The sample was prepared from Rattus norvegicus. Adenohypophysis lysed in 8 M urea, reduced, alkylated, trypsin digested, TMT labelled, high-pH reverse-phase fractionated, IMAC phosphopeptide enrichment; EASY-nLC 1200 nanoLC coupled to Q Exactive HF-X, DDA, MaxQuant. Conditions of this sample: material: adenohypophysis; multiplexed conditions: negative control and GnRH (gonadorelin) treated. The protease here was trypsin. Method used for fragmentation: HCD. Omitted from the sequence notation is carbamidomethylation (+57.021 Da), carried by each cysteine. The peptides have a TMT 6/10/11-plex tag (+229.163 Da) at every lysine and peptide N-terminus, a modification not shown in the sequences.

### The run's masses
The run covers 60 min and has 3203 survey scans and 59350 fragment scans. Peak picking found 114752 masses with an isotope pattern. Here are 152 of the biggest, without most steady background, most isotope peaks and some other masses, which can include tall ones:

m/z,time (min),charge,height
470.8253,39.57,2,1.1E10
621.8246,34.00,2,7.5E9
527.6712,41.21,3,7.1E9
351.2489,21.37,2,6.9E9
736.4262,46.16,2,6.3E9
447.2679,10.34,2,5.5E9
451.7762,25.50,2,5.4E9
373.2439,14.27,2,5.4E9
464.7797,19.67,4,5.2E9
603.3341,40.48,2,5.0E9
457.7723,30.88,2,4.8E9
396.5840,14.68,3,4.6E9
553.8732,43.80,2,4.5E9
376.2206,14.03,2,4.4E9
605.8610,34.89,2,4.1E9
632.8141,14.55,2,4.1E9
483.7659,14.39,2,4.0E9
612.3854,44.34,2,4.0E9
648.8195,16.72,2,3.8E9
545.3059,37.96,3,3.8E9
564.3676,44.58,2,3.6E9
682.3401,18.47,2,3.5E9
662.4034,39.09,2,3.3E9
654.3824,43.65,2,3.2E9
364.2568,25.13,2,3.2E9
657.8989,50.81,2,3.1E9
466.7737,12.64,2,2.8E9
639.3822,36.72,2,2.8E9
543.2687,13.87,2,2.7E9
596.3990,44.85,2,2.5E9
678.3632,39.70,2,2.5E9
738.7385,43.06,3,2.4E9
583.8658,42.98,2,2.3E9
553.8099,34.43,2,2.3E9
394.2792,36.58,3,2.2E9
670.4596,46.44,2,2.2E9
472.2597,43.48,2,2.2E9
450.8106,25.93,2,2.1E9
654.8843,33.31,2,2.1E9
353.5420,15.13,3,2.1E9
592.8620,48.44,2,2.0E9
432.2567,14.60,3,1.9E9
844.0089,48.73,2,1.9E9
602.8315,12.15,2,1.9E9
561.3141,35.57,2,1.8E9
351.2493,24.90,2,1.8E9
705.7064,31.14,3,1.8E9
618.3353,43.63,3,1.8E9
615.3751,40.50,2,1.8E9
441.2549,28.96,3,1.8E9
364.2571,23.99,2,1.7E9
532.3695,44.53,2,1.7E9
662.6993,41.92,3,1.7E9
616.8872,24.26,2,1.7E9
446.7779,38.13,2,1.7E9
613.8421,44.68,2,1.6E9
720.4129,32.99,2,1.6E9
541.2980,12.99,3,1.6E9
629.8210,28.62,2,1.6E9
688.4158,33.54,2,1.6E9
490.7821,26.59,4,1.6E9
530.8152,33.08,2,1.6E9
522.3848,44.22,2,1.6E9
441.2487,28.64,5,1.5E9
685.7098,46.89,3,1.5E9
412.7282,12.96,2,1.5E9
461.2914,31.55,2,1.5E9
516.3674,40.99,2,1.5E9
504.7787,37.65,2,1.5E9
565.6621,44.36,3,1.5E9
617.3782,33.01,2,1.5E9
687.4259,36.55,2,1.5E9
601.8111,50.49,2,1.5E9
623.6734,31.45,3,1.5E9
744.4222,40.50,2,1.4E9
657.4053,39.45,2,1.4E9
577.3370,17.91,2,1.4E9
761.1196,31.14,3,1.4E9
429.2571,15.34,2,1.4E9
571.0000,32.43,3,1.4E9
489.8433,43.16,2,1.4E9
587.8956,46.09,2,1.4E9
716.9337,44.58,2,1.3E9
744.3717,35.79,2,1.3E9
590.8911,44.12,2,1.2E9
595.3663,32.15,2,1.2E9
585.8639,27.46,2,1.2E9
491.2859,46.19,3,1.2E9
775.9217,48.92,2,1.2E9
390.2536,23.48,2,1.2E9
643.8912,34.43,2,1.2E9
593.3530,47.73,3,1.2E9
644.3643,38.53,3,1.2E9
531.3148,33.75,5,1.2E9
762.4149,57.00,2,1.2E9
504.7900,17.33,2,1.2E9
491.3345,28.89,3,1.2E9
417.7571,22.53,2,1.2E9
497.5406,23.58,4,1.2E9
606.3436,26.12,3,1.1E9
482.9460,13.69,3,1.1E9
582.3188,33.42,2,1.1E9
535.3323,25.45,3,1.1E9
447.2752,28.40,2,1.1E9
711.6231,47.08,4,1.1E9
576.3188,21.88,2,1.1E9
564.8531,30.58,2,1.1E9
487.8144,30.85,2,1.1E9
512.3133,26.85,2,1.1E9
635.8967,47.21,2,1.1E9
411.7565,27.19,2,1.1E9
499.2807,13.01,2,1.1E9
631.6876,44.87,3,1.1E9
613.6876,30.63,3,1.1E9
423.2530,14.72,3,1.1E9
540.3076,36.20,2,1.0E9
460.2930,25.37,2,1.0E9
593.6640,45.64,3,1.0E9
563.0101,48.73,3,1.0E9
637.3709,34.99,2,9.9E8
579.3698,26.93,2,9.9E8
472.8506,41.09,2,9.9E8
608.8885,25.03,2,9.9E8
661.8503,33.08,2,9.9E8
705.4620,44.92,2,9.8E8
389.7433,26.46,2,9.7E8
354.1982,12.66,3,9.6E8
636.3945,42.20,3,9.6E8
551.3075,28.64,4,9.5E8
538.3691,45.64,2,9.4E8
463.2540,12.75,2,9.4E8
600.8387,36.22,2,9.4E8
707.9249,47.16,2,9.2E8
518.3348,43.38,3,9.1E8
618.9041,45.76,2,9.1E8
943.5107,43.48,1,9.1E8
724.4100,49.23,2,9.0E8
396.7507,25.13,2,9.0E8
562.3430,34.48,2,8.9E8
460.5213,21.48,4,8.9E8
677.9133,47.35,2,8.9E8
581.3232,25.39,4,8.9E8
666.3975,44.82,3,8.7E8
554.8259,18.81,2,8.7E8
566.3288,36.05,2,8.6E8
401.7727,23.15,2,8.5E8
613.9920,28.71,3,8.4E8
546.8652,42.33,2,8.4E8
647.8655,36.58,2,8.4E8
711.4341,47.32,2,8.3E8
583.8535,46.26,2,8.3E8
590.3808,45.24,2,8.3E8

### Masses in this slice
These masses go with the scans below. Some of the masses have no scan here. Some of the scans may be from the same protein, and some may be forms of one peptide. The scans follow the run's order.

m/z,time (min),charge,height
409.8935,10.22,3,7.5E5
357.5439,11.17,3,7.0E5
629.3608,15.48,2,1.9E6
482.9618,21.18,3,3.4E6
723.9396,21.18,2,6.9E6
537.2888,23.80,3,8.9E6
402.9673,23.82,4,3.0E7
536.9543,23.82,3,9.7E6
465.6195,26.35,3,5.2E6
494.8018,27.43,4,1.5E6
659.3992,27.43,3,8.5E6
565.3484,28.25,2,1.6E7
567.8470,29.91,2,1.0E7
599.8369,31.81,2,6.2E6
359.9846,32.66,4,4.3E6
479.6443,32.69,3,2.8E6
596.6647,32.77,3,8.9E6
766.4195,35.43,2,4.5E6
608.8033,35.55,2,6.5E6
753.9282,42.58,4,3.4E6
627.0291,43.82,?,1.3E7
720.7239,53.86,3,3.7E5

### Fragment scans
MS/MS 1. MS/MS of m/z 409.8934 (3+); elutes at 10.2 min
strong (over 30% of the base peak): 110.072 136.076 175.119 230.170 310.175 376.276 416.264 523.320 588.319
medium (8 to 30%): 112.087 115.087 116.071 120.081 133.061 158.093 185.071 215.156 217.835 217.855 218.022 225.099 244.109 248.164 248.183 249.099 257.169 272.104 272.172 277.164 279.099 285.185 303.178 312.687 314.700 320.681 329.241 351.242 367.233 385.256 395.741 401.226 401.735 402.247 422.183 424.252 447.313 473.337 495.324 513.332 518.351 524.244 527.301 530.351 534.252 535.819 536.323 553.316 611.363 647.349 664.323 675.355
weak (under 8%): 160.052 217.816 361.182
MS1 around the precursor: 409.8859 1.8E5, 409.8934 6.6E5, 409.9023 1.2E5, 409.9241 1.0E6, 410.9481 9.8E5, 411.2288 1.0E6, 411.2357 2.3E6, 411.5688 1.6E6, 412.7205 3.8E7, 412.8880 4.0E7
Hits:
1) VGSDSHIQR - confident
Source protein: Ribosomal protein S6 kinase related (Bltp2, F1LSX1)
Peak assignments:
- 110.072: Imm-H
- 175.119: y1
- 230.170: whole tag
- 588.319: b4
- 416.264: y3
- 158.093: y1-NH3
- 277.164: y4²⁺
- 112.087: Imm-R-NH3
- 675.355: b5
- 320.681: y5²⁺
- 303.178: y2
- 329.241: b1
- 553.316: y4

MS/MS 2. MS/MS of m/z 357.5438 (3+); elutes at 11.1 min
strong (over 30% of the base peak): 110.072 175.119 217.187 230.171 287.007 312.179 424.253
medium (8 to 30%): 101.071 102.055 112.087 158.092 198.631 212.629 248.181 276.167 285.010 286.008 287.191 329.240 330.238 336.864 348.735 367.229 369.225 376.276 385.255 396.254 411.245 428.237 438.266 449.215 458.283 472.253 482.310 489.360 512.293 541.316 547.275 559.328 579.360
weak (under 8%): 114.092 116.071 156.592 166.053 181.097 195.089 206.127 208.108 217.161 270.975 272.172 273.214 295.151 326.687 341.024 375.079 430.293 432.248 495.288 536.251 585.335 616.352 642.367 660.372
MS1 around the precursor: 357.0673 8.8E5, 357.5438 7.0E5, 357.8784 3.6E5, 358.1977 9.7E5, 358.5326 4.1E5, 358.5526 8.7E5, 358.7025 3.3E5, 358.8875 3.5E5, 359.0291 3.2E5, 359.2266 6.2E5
Hits:
1) VETTVHR - confident
Source protein: Uncharacterized protein (C10h17orf100, A0ABK0M8Q2)
Peak assignments:
- 110.072: Imm-H
- 175.119: y1
- 312.179: y2
- 230.171: whole tag
- 458.283: b2
- 411.245: y3
- 329.240: b1
- 559.328: b3
- 112.087: Imm-R-NH3
- 512.293: y4
- 541.316: b3-H2O
- 158.092: y1-NH3
- 102.055: Imm-E
- 660.372: b4
- 642.367: b4-H2O
- 430.293: a2
- 206.127: y3²⁺
- 156.592: y2²⁺
- 295.151: y2-NH3

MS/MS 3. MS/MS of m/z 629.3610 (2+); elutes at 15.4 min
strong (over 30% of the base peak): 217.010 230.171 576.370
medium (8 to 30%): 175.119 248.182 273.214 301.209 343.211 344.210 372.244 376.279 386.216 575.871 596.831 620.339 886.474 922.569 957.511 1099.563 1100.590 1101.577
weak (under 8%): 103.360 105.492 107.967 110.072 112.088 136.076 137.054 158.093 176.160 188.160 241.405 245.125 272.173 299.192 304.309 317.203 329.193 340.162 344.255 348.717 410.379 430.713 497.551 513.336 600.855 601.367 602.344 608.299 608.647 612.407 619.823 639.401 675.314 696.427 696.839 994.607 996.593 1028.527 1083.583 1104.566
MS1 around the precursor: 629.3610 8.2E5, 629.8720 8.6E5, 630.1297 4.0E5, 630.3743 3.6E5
Hits:
1) AAPVAGAASASR - leaning
Source protein: Sortilin-related VPS10 domain containing receptor 2 (Sorcs2, D3ZW09), if the peptide is right
Peak assignments:
- 230.171: whole tag
- 886.474: y10
- 175.119: y1
- 372.244: b2
- 301.209: b1
- 957.511: y11
- 273.214: a1
- 639.401: b5
- 158.093: y1-NH3
- 696.427: b6
- 112.088: Imm-R-NH3
- 245.125: y2-NH3

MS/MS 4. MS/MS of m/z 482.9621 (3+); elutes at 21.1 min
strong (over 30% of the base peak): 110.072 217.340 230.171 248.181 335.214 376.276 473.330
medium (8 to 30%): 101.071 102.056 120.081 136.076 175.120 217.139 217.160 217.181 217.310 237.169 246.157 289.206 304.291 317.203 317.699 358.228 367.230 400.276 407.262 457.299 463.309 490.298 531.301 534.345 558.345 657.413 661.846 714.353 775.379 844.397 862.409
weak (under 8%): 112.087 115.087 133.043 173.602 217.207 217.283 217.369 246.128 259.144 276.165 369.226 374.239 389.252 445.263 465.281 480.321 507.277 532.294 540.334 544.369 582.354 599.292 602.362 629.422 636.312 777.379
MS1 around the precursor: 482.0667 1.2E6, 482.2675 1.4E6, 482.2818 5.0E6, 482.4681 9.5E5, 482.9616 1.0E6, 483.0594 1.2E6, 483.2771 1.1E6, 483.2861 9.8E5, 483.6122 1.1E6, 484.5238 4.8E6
Hits:
1) VQTVQQASK - fairly confident
Source protein: Latexin (Lxn, Q64361)
Peak assignments:
- 230.171: whole tag
- 376.276: y1
- 463.309: y2
- 558.345: b3
- 101.071: Imm-Q
- 657.413: b4
- 457.299: b2
- 534.345: y3
- 540.334: b3-H2O
- 629.422: a4

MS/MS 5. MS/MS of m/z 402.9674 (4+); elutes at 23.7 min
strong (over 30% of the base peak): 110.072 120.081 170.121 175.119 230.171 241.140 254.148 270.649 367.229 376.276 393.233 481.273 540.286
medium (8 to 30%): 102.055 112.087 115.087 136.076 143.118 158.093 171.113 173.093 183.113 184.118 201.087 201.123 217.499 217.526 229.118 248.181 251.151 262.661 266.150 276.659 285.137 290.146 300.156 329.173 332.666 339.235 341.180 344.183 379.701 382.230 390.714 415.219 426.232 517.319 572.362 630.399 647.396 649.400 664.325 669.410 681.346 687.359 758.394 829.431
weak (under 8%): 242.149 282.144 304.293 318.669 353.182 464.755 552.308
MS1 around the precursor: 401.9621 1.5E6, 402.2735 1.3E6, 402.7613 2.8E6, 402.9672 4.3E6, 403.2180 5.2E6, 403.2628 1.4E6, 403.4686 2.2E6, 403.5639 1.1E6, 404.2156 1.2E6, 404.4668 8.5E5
Hits:
1) HNAEVAAFHLDR - confident
Source protein: FAM20 C-terminal domain-containing protein (Fam20b, A6ID16)
Peak assignments:
- 110.072: Imm-H
- 175.119: y1
- 367.229: b1
- 120.081: Imm-F
- 241.140: b2²⁺
- 540.286: y4
- 230.171: whole tag
- 270.649: y4²⁺
- 481.273: b2
- 829.431: y7
- 687.359: y5
- 276.659: b3²⁺
- 758.394: y6
- 290.146: y2
- 415.219: y7²⁺
- 341.180: b4²⁺
- 158.093: y1-NH3
- 201.123: int. EV-CO
- 102.055: Imm-E
- 184.118: b1²⁺
- 344.183: y5²⁺
- 681.346: b4
- 390.714: b5²⁺
- 171.113: int. VA
- 339.235: a1
- 379.701: y6²⁺
- 143.118: int. VA-CO
- 112.087: Imm-R-NH3
- 201.087: int. AE
- 664.325: b4-NH3
- 426.232: b6²⁺
- 332.666: b4-NH3²⁺
- 251.151: int. HL
- 285.137: int. FH
- 173.093: int. AE-CO
- 229.118: int. EV
- 300.156: int. AEV
- 353.182: y9³⁺
- 552.308: b3
- 464.755: y8²⁺
- 242.149: int. VAA
- 282.144: int. AEV-H2O

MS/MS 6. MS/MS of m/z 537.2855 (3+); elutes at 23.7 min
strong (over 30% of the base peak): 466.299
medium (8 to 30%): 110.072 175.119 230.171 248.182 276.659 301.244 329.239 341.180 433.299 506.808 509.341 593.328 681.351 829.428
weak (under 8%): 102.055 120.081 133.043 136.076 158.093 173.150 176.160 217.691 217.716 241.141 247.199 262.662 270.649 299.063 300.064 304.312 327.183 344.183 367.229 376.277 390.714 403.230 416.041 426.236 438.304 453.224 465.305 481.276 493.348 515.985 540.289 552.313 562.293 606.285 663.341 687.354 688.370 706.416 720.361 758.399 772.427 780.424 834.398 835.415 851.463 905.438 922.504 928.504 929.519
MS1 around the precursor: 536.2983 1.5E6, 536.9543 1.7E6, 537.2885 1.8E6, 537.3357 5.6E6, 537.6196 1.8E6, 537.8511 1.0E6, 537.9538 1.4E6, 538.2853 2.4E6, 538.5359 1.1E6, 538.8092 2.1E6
Hits:
1) HNAEVAAFHLDR with an M+1 precursor - fairly confident
Source protein: FAM20 C-terminal domain-containing protein (Fam20b, A6ID16)
Peak assignments:
- 230.171: whole tag
- 110.072: Imm-H
- 341.180: b4²⁺
- 681.351: b4
- 175.119: y1
- 829.428: y7
- 276.659: b3²⁺
- 758.399: y6
- 390.714: b5²⁺
- 241.141: b2²⁺
- 687.354: y5
- 540.289: y4
- 270.649: y4²⁺
- 120.081: Imm-F
- 367.229: b1
- 403.230: y3
- 552.313: b3
- 481.276: b2
- 344.183: y5²⁺
- 851.463: b6
- 426.236: b6²⁺
- 928.504: y8
- 922.504: b7
- 663.341: b4-H2O
- 102.055: Imm-E
- 780.424: b5
- 158.093: y1-NH3

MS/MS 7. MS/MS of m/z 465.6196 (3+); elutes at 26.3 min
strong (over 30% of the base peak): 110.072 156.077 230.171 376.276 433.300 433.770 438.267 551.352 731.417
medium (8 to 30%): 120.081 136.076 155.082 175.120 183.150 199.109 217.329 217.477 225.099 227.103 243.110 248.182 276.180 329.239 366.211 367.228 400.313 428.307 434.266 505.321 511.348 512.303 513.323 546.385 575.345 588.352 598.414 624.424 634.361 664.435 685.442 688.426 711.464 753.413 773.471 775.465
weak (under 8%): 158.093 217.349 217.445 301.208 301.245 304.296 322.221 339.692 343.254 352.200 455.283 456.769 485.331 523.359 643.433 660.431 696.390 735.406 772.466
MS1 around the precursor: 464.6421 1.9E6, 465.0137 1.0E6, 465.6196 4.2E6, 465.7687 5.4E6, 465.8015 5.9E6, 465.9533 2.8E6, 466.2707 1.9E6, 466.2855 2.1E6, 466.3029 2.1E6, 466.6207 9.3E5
Hits:
1) AHILPEEK - confident
Source protein: DNA-directed RNA polymerase I subunit RPA1 (Polr1a, O54889)
Peak assignments:
- 110.072: Imm-H
- 438.267: b2
- 731.417: y4
- 230.171: whole tag
- 376.276: y1
- 551.352: b3
- 634.361: y3
- 505.321: y2
- 366.211: y4²⁺
- 664.435: b4
- 276.180: b3²⁺
- 523.359: a3
- 301.208: b1
Probable co-eluting peptide: GPAGPSGPIGK (3+, m/z 465.95): y2 433.300, b3 455.283, b4 512.303, y3 546.385, y4 643.433, b6 696.390, b7 753.413

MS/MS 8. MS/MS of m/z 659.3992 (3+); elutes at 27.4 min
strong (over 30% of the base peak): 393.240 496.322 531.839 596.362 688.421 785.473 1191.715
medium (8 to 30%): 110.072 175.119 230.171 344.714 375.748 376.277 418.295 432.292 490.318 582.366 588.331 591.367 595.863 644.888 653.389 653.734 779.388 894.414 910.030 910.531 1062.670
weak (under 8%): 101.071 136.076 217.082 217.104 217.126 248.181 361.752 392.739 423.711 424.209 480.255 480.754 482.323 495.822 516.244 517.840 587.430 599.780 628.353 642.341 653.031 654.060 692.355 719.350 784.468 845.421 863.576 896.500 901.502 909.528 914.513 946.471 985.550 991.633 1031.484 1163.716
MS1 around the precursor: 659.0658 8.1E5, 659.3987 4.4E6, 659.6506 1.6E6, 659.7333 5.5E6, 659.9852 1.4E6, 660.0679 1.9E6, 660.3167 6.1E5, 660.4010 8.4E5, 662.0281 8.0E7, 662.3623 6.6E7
Hits:
1) KYIQAEPPTNK - confident
Source protein: SWI/SNF related, matrix associated, actin dependent regulator of chromatin, subfamily c, member 2 (Smarcc2, D4A510)
Peak assignments:
- 393.240: y5²⁺
- 596.362: b6²⁺
- 785.473: y5
- 496.322: b4²⁺
- 1191.715: b6
- 688.421: y4
- 531.839: b5²⁺
- 230.171: whole tag
- 644.888: b7²⁺
- 344.714: y4²⁺
- 432.292: b3²⁺
- 376.277: y1
- 653.389: precursor-H2O³⁺
- 1062.670: b5
- 591.367: y3
- 490.318: y2
- 375.748: b2²⁺
- 991.633: b4
- 1163.716: a6
- 985.550: y7
- 101.071: Imm-Q
- 863.576: b3
- 914.513: y6
- 587.430: b1
- 136.076: Imm-Y
- 896.500: y6-H2O

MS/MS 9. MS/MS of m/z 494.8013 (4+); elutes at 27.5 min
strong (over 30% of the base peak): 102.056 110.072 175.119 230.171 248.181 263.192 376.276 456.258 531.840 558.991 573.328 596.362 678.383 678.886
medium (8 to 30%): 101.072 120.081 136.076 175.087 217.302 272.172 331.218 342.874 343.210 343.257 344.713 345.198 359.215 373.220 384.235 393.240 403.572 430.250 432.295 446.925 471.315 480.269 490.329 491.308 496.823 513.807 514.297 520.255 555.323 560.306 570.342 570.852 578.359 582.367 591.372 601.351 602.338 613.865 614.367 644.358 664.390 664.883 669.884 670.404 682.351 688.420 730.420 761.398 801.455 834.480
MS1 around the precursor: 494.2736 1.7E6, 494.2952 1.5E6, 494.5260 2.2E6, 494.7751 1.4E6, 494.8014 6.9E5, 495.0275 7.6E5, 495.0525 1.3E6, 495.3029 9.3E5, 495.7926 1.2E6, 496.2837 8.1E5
The same neutral mass as scan 8, at another charge and at about the same time. Recurring here: scan 8's b3²⁺, b5²⁺, b6²⁺, y1, y3, y4, y4²⁺ and y5²⁺.
Hits:
1) KYIQAEPPTNK - confident
Source protein: SWI/SNF related, matrix associated, actin dependent regulator of chromatin, subfamily c, member 2 (Smarcc2, D4A510)
Peak assignments:
- 230.171: whole tag
- 596.362: b6²⁺
- 376.276: y1
- 531.840: b5²⁺
- 102.056: Imm-E
- 393.240: y5²⁺
- 136.076: Imm-Y
- 432.295: b3²⁺
- 384.235: y5-H2O²⁺
- 688.420: y4
- 591.372: y3
- 670.404: y4-H2O
- 344.713: y4²⁺
- 101.072: Imm-Q

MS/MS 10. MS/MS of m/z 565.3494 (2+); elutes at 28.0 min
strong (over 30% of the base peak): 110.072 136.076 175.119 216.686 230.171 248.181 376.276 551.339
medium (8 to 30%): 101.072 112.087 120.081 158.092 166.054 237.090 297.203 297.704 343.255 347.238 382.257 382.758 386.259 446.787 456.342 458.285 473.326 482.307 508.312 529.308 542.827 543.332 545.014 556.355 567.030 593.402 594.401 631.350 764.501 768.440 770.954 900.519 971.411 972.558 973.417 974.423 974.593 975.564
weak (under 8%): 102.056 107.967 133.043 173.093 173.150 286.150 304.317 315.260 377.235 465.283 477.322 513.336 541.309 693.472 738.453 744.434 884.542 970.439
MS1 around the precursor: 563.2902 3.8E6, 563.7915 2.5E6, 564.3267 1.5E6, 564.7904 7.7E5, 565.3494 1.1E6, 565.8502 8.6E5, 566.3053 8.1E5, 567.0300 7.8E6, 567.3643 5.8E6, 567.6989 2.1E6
Hits:
1) GVLGVTAGAR - fairly confident
Source protein: Antigen peptide transporter 1 (Tap1, P36370)
Peak assignments:
- 230.171: whole tag
- 175.119: y1
- 556.355: b4
- 386.259: b2
- 158.092: y1-NH3
- 112.087: Imm-R-NH3
- 631.350: y7
- 884.542: b8
- 286.150: y3-NH3
- 744.434: y8

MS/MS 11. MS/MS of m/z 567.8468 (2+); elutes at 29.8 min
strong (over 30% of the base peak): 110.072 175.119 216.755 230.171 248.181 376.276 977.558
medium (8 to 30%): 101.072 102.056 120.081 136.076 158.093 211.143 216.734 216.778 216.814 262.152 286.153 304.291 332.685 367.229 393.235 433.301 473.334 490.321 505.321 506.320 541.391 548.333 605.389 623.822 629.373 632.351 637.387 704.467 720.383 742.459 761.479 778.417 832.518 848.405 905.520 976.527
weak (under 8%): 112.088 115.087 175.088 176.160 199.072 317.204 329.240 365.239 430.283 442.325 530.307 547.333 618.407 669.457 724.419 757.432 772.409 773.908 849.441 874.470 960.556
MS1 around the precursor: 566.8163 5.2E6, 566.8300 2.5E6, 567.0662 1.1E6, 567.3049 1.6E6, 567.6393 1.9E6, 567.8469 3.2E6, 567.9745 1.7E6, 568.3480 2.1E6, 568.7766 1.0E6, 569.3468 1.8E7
Hits:
1) YIVVGAQR - confident
Source protein: Transferrin receptor protein 1 (Tfrc, Q99376)
Peak assignments:
- 230.171: whole tag
- 175.119: y1
- 136.076: Imm-Y
- 101.072: Imm-Q
- 506.320: b2
- 605.389: b3
- 393.235: b1
- 742.459: y7
- 832.518: b6
- 761.479: b5
- 158.093: y1-NH3
- 286.153: y2-NH3
- 629.373: y6
- 112.088: Imm-R-NH3
- 530.307: y5
- 365.239: a1

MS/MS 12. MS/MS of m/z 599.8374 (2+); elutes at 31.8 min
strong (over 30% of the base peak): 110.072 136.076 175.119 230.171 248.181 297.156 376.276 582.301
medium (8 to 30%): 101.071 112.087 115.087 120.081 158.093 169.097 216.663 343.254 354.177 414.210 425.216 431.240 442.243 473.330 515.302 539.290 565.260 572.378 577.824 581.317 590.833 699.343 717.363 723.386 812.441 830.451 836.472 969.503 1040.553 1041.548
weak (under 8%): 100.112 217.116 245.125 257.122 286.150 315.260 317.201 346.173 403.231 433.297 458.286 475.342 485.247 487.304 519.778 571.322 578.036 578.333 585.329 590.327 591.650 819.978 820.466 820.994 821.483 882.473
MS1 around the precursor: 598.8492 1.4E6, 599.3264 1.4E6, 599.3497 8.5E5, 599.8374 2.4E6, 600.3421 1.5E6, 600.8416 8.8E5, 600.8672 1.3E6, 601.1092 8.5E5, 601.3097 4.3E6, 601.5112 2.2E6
Hits:
1) SFTSALTSR - confident
Source protein: Sortilin-related VPS10 domain containing receptor 2 (Sorcs2, D3ZW09)
Peak assignments:
- 175.119: y1
- 230.171: whole tag
- 158.093: y1-NH3
- 590.833: precursor-H2O²⁺
- 112.087: Imm-R-NH3
- 723.386: b5
- 120.081: Imm-F
- 836.472: b6
- 317.201: b1
- 245.125: y2-NH3
- 882.473: y8
- 346.173: y3-NH3

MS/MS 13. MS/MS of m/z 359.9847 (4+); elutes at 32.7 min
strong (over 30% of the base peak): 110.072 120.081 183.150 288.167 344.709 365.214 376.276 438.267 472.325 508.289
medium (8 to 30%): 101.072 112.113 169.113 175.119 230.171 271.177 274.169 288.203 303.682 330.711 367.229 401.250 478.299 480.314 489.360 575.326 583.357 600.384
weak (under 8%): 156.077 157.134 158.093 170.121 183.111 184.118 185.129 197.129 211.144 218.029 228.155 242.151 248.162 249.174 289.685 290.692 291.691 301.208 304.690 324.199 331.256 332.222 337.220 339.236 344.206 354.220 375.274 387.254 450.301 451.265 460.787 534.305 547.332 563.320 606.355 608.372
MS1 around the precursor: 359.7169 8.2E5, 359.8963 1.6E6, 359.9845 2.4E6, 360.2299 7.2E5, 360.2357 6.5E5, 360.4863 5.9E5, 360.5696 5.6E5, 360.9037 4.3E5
Hits:
1) AHHILFLK - confident
Source protein: Antigen peptide transporter 1 (Tap1, P36370)
Peak assignments:
- 376.276: y1
- 288.167: b3²⁺
- 344.709: b4²⁺
- 120.081: Imm-F
- 110.072: Imm-H
- 438.267: b2
- 230.171: whole tag
- 401.250: b5²⁺
- 575.326: b3
- 489.360: y2
- 301.208: b1
- 547.332: a3

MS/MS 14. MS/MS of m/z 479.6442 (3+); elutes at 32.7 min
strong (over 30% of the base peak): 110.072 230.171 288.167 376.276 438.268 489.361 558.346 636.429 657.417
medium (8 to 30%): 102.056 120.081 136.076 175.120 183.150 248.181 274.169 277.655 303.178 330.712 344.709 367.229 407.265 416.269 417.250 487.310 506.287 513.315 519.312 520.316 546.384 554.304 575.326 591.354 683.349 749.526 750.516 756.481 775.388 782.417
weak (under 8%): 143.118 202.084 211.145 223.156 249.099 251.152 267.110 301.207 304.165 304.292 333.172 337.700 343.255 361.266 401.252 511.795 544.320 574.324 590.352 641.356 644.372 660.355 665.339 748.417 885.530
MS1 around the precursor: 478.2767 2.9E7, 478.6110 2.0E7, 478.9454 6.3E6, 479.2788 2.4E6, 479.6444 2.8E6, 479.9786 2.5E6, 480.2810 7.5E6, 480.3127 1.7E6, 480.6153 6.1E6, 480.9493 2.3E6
Same neutral mass as scan 13, in a different charge state and at about the same time. The peaks in common include scan 13's b1, b2, b3, b3²⁺, b4²⁺, b5²⁺, y1 and y2.
Hits:
1) AHHILFLK - confident
Source protein: Antigen peptide transporter 1 (Tap1, P36370)
Peak assignments:
- 110.072: Imm-H
- 376.276: y1
- 438.268: b2
- 288.167: b3²⁺
- 489.361: y2
- 230.171: whole tag
- 636.429: y3
- 575.326: b3
- 120.081: Imm-F
- 344.709: b4²⁺
- 301.207: b1
- 223.156: int. HI-CO
- 251.152: int. HI
- 401.252: b5²⁺
Probable co-eluting peptide: FAAATGATPIAGR (3+, m/z 478.28): y1 175.120, y3 303.178, y5 513.315, b3 519.312, b4 590.352, b6 748.417

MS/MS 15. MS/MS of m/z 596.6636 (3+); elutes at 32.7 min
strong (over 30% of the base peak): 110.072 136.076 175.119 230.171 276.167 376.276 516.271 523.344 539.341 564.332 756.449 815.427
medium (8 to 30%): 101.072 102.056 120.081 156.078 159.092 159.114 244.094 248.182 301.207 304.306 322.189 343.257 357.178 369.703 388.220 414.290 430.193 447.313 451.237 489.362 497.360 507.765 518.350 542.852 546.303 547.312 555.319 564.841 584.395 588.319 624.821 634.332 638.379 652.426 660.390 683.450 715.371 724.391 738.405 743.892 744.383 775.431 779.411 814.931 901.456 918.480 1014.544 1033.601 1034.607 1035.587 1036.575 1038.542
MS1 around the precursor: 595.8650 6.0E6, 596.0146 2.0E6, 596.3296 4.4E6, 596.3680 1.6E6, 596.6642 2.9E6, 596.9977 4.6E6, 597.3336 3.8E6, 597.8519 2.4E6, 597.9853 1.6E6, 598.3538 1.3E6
Hits:
1) LEHEYIHNFK - fairly confident
Source protein: Microtubule-associated protein RP/EB family member 2 (Mapre2, Q3B8Q0) (or a close relative)
Peak assignments:
- 230.171: whole tag
- 376.276: y1
- 110.072: Imm-H
- 523.344: y2
- 136.076: Imm-Y
- 369.703: b4²⁺
- 738.405: b4
- 1014.544: b6
- 451.237: b5²⁺
- 901.456: b5
- 102.056: Imm-E
- 120.081: Imm-F
- 343.257: b1
- 624.821: b8-NH3²⁺

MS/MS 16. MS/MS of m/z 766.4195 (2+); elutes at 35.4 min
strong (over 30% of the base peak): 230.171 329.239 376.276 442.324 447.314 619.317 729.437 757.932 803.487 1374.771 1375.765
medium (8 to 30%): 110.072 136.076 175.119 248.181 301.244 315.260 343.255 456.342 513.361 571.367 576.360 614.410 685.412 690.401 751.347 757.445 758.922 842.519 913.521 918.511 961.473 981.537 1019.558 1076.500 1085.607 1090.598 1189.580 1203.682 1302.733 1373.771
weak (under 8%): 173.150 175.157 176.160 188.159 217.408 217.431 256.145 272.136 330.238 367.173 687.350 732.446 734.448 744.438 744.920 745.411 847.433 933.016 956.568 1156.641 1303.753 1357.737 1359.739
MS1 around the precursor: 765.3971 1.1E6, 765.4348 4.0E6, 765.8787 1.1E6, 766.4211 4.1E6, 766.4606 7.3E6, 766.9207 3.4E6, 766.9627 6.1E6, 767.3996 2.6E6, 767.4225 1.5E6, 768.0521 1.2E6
Hits:
1) LIDNLDTSAANR - confident
Source protein: FAM20 C-terminal domain-containing protein (Fam20b, A6ID16)
Peak assignments:
- 230.171: whole tag
- 619.317: y6
- 571.367: b3
- 343.255: b1
- 175.119: y1
- 913.521: b6
- 961.473: y9
- 1189.580: y11
- 456.342: b2
- 315.260: a1
- 685.412: b4
- 1076.500: y10
- 272.136: y2-NH3
- 847.433: y8

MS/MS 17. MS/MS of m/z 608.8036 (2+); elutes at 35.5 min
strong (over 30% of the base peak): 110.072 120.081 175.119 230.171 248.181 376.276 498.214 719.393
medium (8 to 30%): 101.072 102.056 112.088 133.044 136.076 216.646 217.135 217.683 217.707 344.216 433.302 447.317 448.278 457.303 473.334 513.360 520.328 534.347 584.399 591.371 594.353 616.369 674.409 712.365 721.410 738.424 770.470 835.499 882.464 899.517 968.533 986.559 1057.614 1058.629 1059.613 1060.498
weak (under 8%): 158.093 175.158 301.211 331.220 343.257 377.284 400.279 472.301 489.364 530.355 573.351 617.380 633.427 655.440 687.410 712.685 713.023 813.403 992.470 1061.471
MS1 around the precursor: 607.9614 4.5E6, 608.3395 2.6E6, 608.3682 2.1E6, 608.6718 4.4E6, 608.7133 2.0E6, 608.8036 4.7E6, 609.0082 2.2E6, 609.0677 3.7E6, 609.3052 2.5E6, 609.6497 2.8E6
Hits:
1) NIFDYCR - tentative
Source protein: Acyl-CoA-binding domain-containing protein 6 (Acbd6, Q5RJK8), if the peptide is right
Peak assignments:
- 230.171: whole tag
- 120.081: Imm-F
- 175.119: y1
- 719.393: b4
- 498.214: y3
- 136.076: Imm-Y
- 344.216: b1
- 133.044: Imm-C(cam)
- 457.303: b2
- 882.464: b5
- 112.088: Imm-R-NH3
- 158.093: y1-NH3
Probable co-eluting peptide: GILAADESVGSM[Oxidation]AK (3+, m/z 608.34): y1 376.276, b2 400.279, y2 447.317, b3 513.360, b4 584.399, y3 594.353, b5 655.440, b6 770.470

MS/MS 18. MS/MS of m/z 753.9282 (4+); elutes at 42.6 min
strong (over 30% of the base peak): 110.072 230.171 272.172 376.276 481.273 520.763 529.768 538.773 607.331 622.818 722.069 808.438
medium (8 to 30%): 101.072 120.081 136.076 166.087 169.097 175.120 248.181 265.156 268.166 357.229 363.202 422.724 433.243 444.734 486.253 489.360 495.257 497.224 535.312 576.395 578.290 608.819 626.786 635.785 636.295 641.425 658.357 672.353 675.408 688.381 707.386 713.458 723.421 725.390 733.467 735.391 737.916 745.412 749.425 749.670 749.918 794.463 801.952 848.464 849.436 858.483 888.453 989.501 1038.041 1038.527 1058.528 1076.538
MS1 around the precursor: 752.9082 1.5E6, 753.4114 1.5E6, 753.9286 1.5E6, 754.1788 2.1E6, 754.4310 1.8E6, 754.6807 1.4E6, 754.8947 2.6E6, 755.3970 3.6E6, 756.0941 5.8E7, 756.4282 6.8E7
Hits:
1) SDKDLETQVIQLN[Deamidated]EQVHSLK - leaning
2) SDKDLETQVIQLNEQ[Deamidated]VHSLK - doubtful
These differ only in where the modification sits.
Source protein: Microtubule-associated protein RP/EB family member 2 (Mapre2, Q3B8Q0)
Peak assignments, taking the likeliest candidate:
- 376.276: y1
- 230.171: whole tag
- 110.072: Imm-H
- 433.243: y9³⁺
- 576.395: y3
- 737.916: b9²⁺
- 858.483: b11²⁺
- 713.458: y4
- 101.072: Imm-Q
- 357.229: y4²⁺
- 688.381: b8²⁺
- 794.463: b10²⁺
- 749.670: precursor-NH3⁴⁺
- 489.360: y2
- 749.918: precursor-NH3⁴⁺+i
- 749.425: precursor-H2O⁴⁺
- 535.312: y7²⁺

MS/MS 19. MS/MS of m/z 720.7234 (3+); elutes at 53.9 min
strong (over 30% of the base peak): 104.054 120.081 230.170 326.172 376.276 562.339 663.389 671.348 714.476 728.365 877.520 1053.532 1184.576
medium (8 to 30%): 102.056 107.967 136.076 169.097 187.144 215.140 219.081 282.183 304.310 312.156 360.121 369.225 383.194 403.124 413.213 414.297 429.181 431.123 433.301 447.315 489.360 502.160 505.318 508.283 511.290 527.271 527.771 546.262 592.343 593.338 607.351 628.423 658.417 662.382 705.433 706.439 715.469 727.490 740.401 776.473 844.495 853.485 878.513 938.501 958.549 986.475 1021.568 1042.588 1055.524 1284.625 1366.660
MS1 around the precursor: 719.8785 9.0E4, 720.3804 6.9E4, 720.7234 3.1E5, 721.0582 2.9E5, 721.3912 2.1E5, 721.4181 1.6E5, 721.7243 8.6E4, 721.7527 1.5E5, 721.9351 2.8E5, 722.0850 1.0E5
Hits:
1) FMYGPLDMVTLTGEK - confident
Source protein: Phosphatidylinositol transfer protein, membrane-associated 2 (Pitpnm2, A0A8I6AUE0)
Peak assignments:
- 562.339: y3
- 663.389: y4
- 1053.532: b7
- 376.276: y1
- 728.365: b4
- 120.081: Imm-F
- 230.170: whole tag
- 104.054: Imm-M
- 1184.576: b8
- 326.172: int. PLD
- 877.520: y6
- 671.348: b3
- 505.318: y2
- 508.283: b2
- 383.194: int. GPLD
- 776.473: y5
- 938.501: b6
- 215.140: int. TL
- 136.076: Imm-Y
- 187.144: int. TL-CO
- 102.056: Imm-E

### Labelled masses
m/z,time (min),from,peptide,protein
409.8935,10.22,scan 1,VGSDSHIQR,Bltp2
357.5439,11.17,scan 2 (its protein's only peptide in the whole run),VETTVHR,C10h17orf100 (rests on one peptide)
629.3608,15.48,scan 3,AAPVAGAASASR (uncertain),"Sorcs2, if the peptide is right"
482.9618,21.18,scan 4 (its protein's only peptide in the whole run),VQTVQQASK,Lxn (rests on one peptide)
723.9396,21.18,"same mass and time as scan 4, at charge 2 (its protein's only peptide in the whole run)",VQTVQQASK,Lxn (rests on one peptide)
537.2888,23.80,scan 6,HNAEVAAFHLDR with an M+1 precursor,Fam20b
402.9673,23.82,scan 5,HNAEVAAFHLDR,Fam20b
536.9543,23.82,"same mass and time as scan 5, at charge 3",HNAEVAAFHLDR,Fam20b
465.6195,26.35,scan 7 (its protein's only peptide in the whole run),AHILPEEK,Polr1a (rests on one peptide)
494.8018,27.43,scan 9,KYIQAEPPTNK,Smarcc2
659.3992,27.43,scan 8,KYIQAEPPTNK,Smarcc2
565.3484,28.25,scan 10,GVLGVTAGAR,Tap1
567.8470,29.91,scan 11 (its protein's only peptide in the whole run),YIVVGAQR,Tfrc (rests on one peptide)
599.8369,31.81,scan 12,SFTSALTSR,Sorcs2
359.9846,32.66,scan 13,AHHILFLK,Tap1
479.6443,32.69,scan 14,AHHILFLK,Tap1
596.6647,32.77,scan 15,LEHEYIHNFK,Mapre2 (or a close relative)
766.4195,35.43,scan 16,LIDNLDTSAANR,Fam20b
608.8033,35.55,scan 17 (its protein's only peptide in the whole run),NIFDYCR (uncertain),"Acbd6, if the peptide is right (rests on one peptide)"
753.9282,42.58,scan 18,SDKDLETQVIQLN[Deamidated]EQVHSLK (site uncertain),Mapre2
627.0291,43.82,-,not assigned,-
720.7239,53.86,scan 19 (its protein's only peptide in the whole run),FMYGPLDMVTLTGEK,Pitpnm2 (rests on one peptide)

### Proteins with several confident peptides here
- Scans 5, 6 and 16: 2 peptides of FAM20 C-terminal domain-containing protein (Fam20b, A6ID16). These scans cover residues 24-35 and 144-155 of its 409 residues.
- Scans 10, 13 and 14: 2 peptides of Antigen peptide transporter 1 (Tap1, P36370). These scans cover residues 58-67 and 686-693 of its 725 residues.
- Scans 15 and 18: 2 peptides of Microtubule-associated protein RP/EB family member 2 (Mapre2, Q3B8Q0). These scans cover residues 109-118 and 235-254 of its 326 residues. 1 of the peptides could also come from a close relative.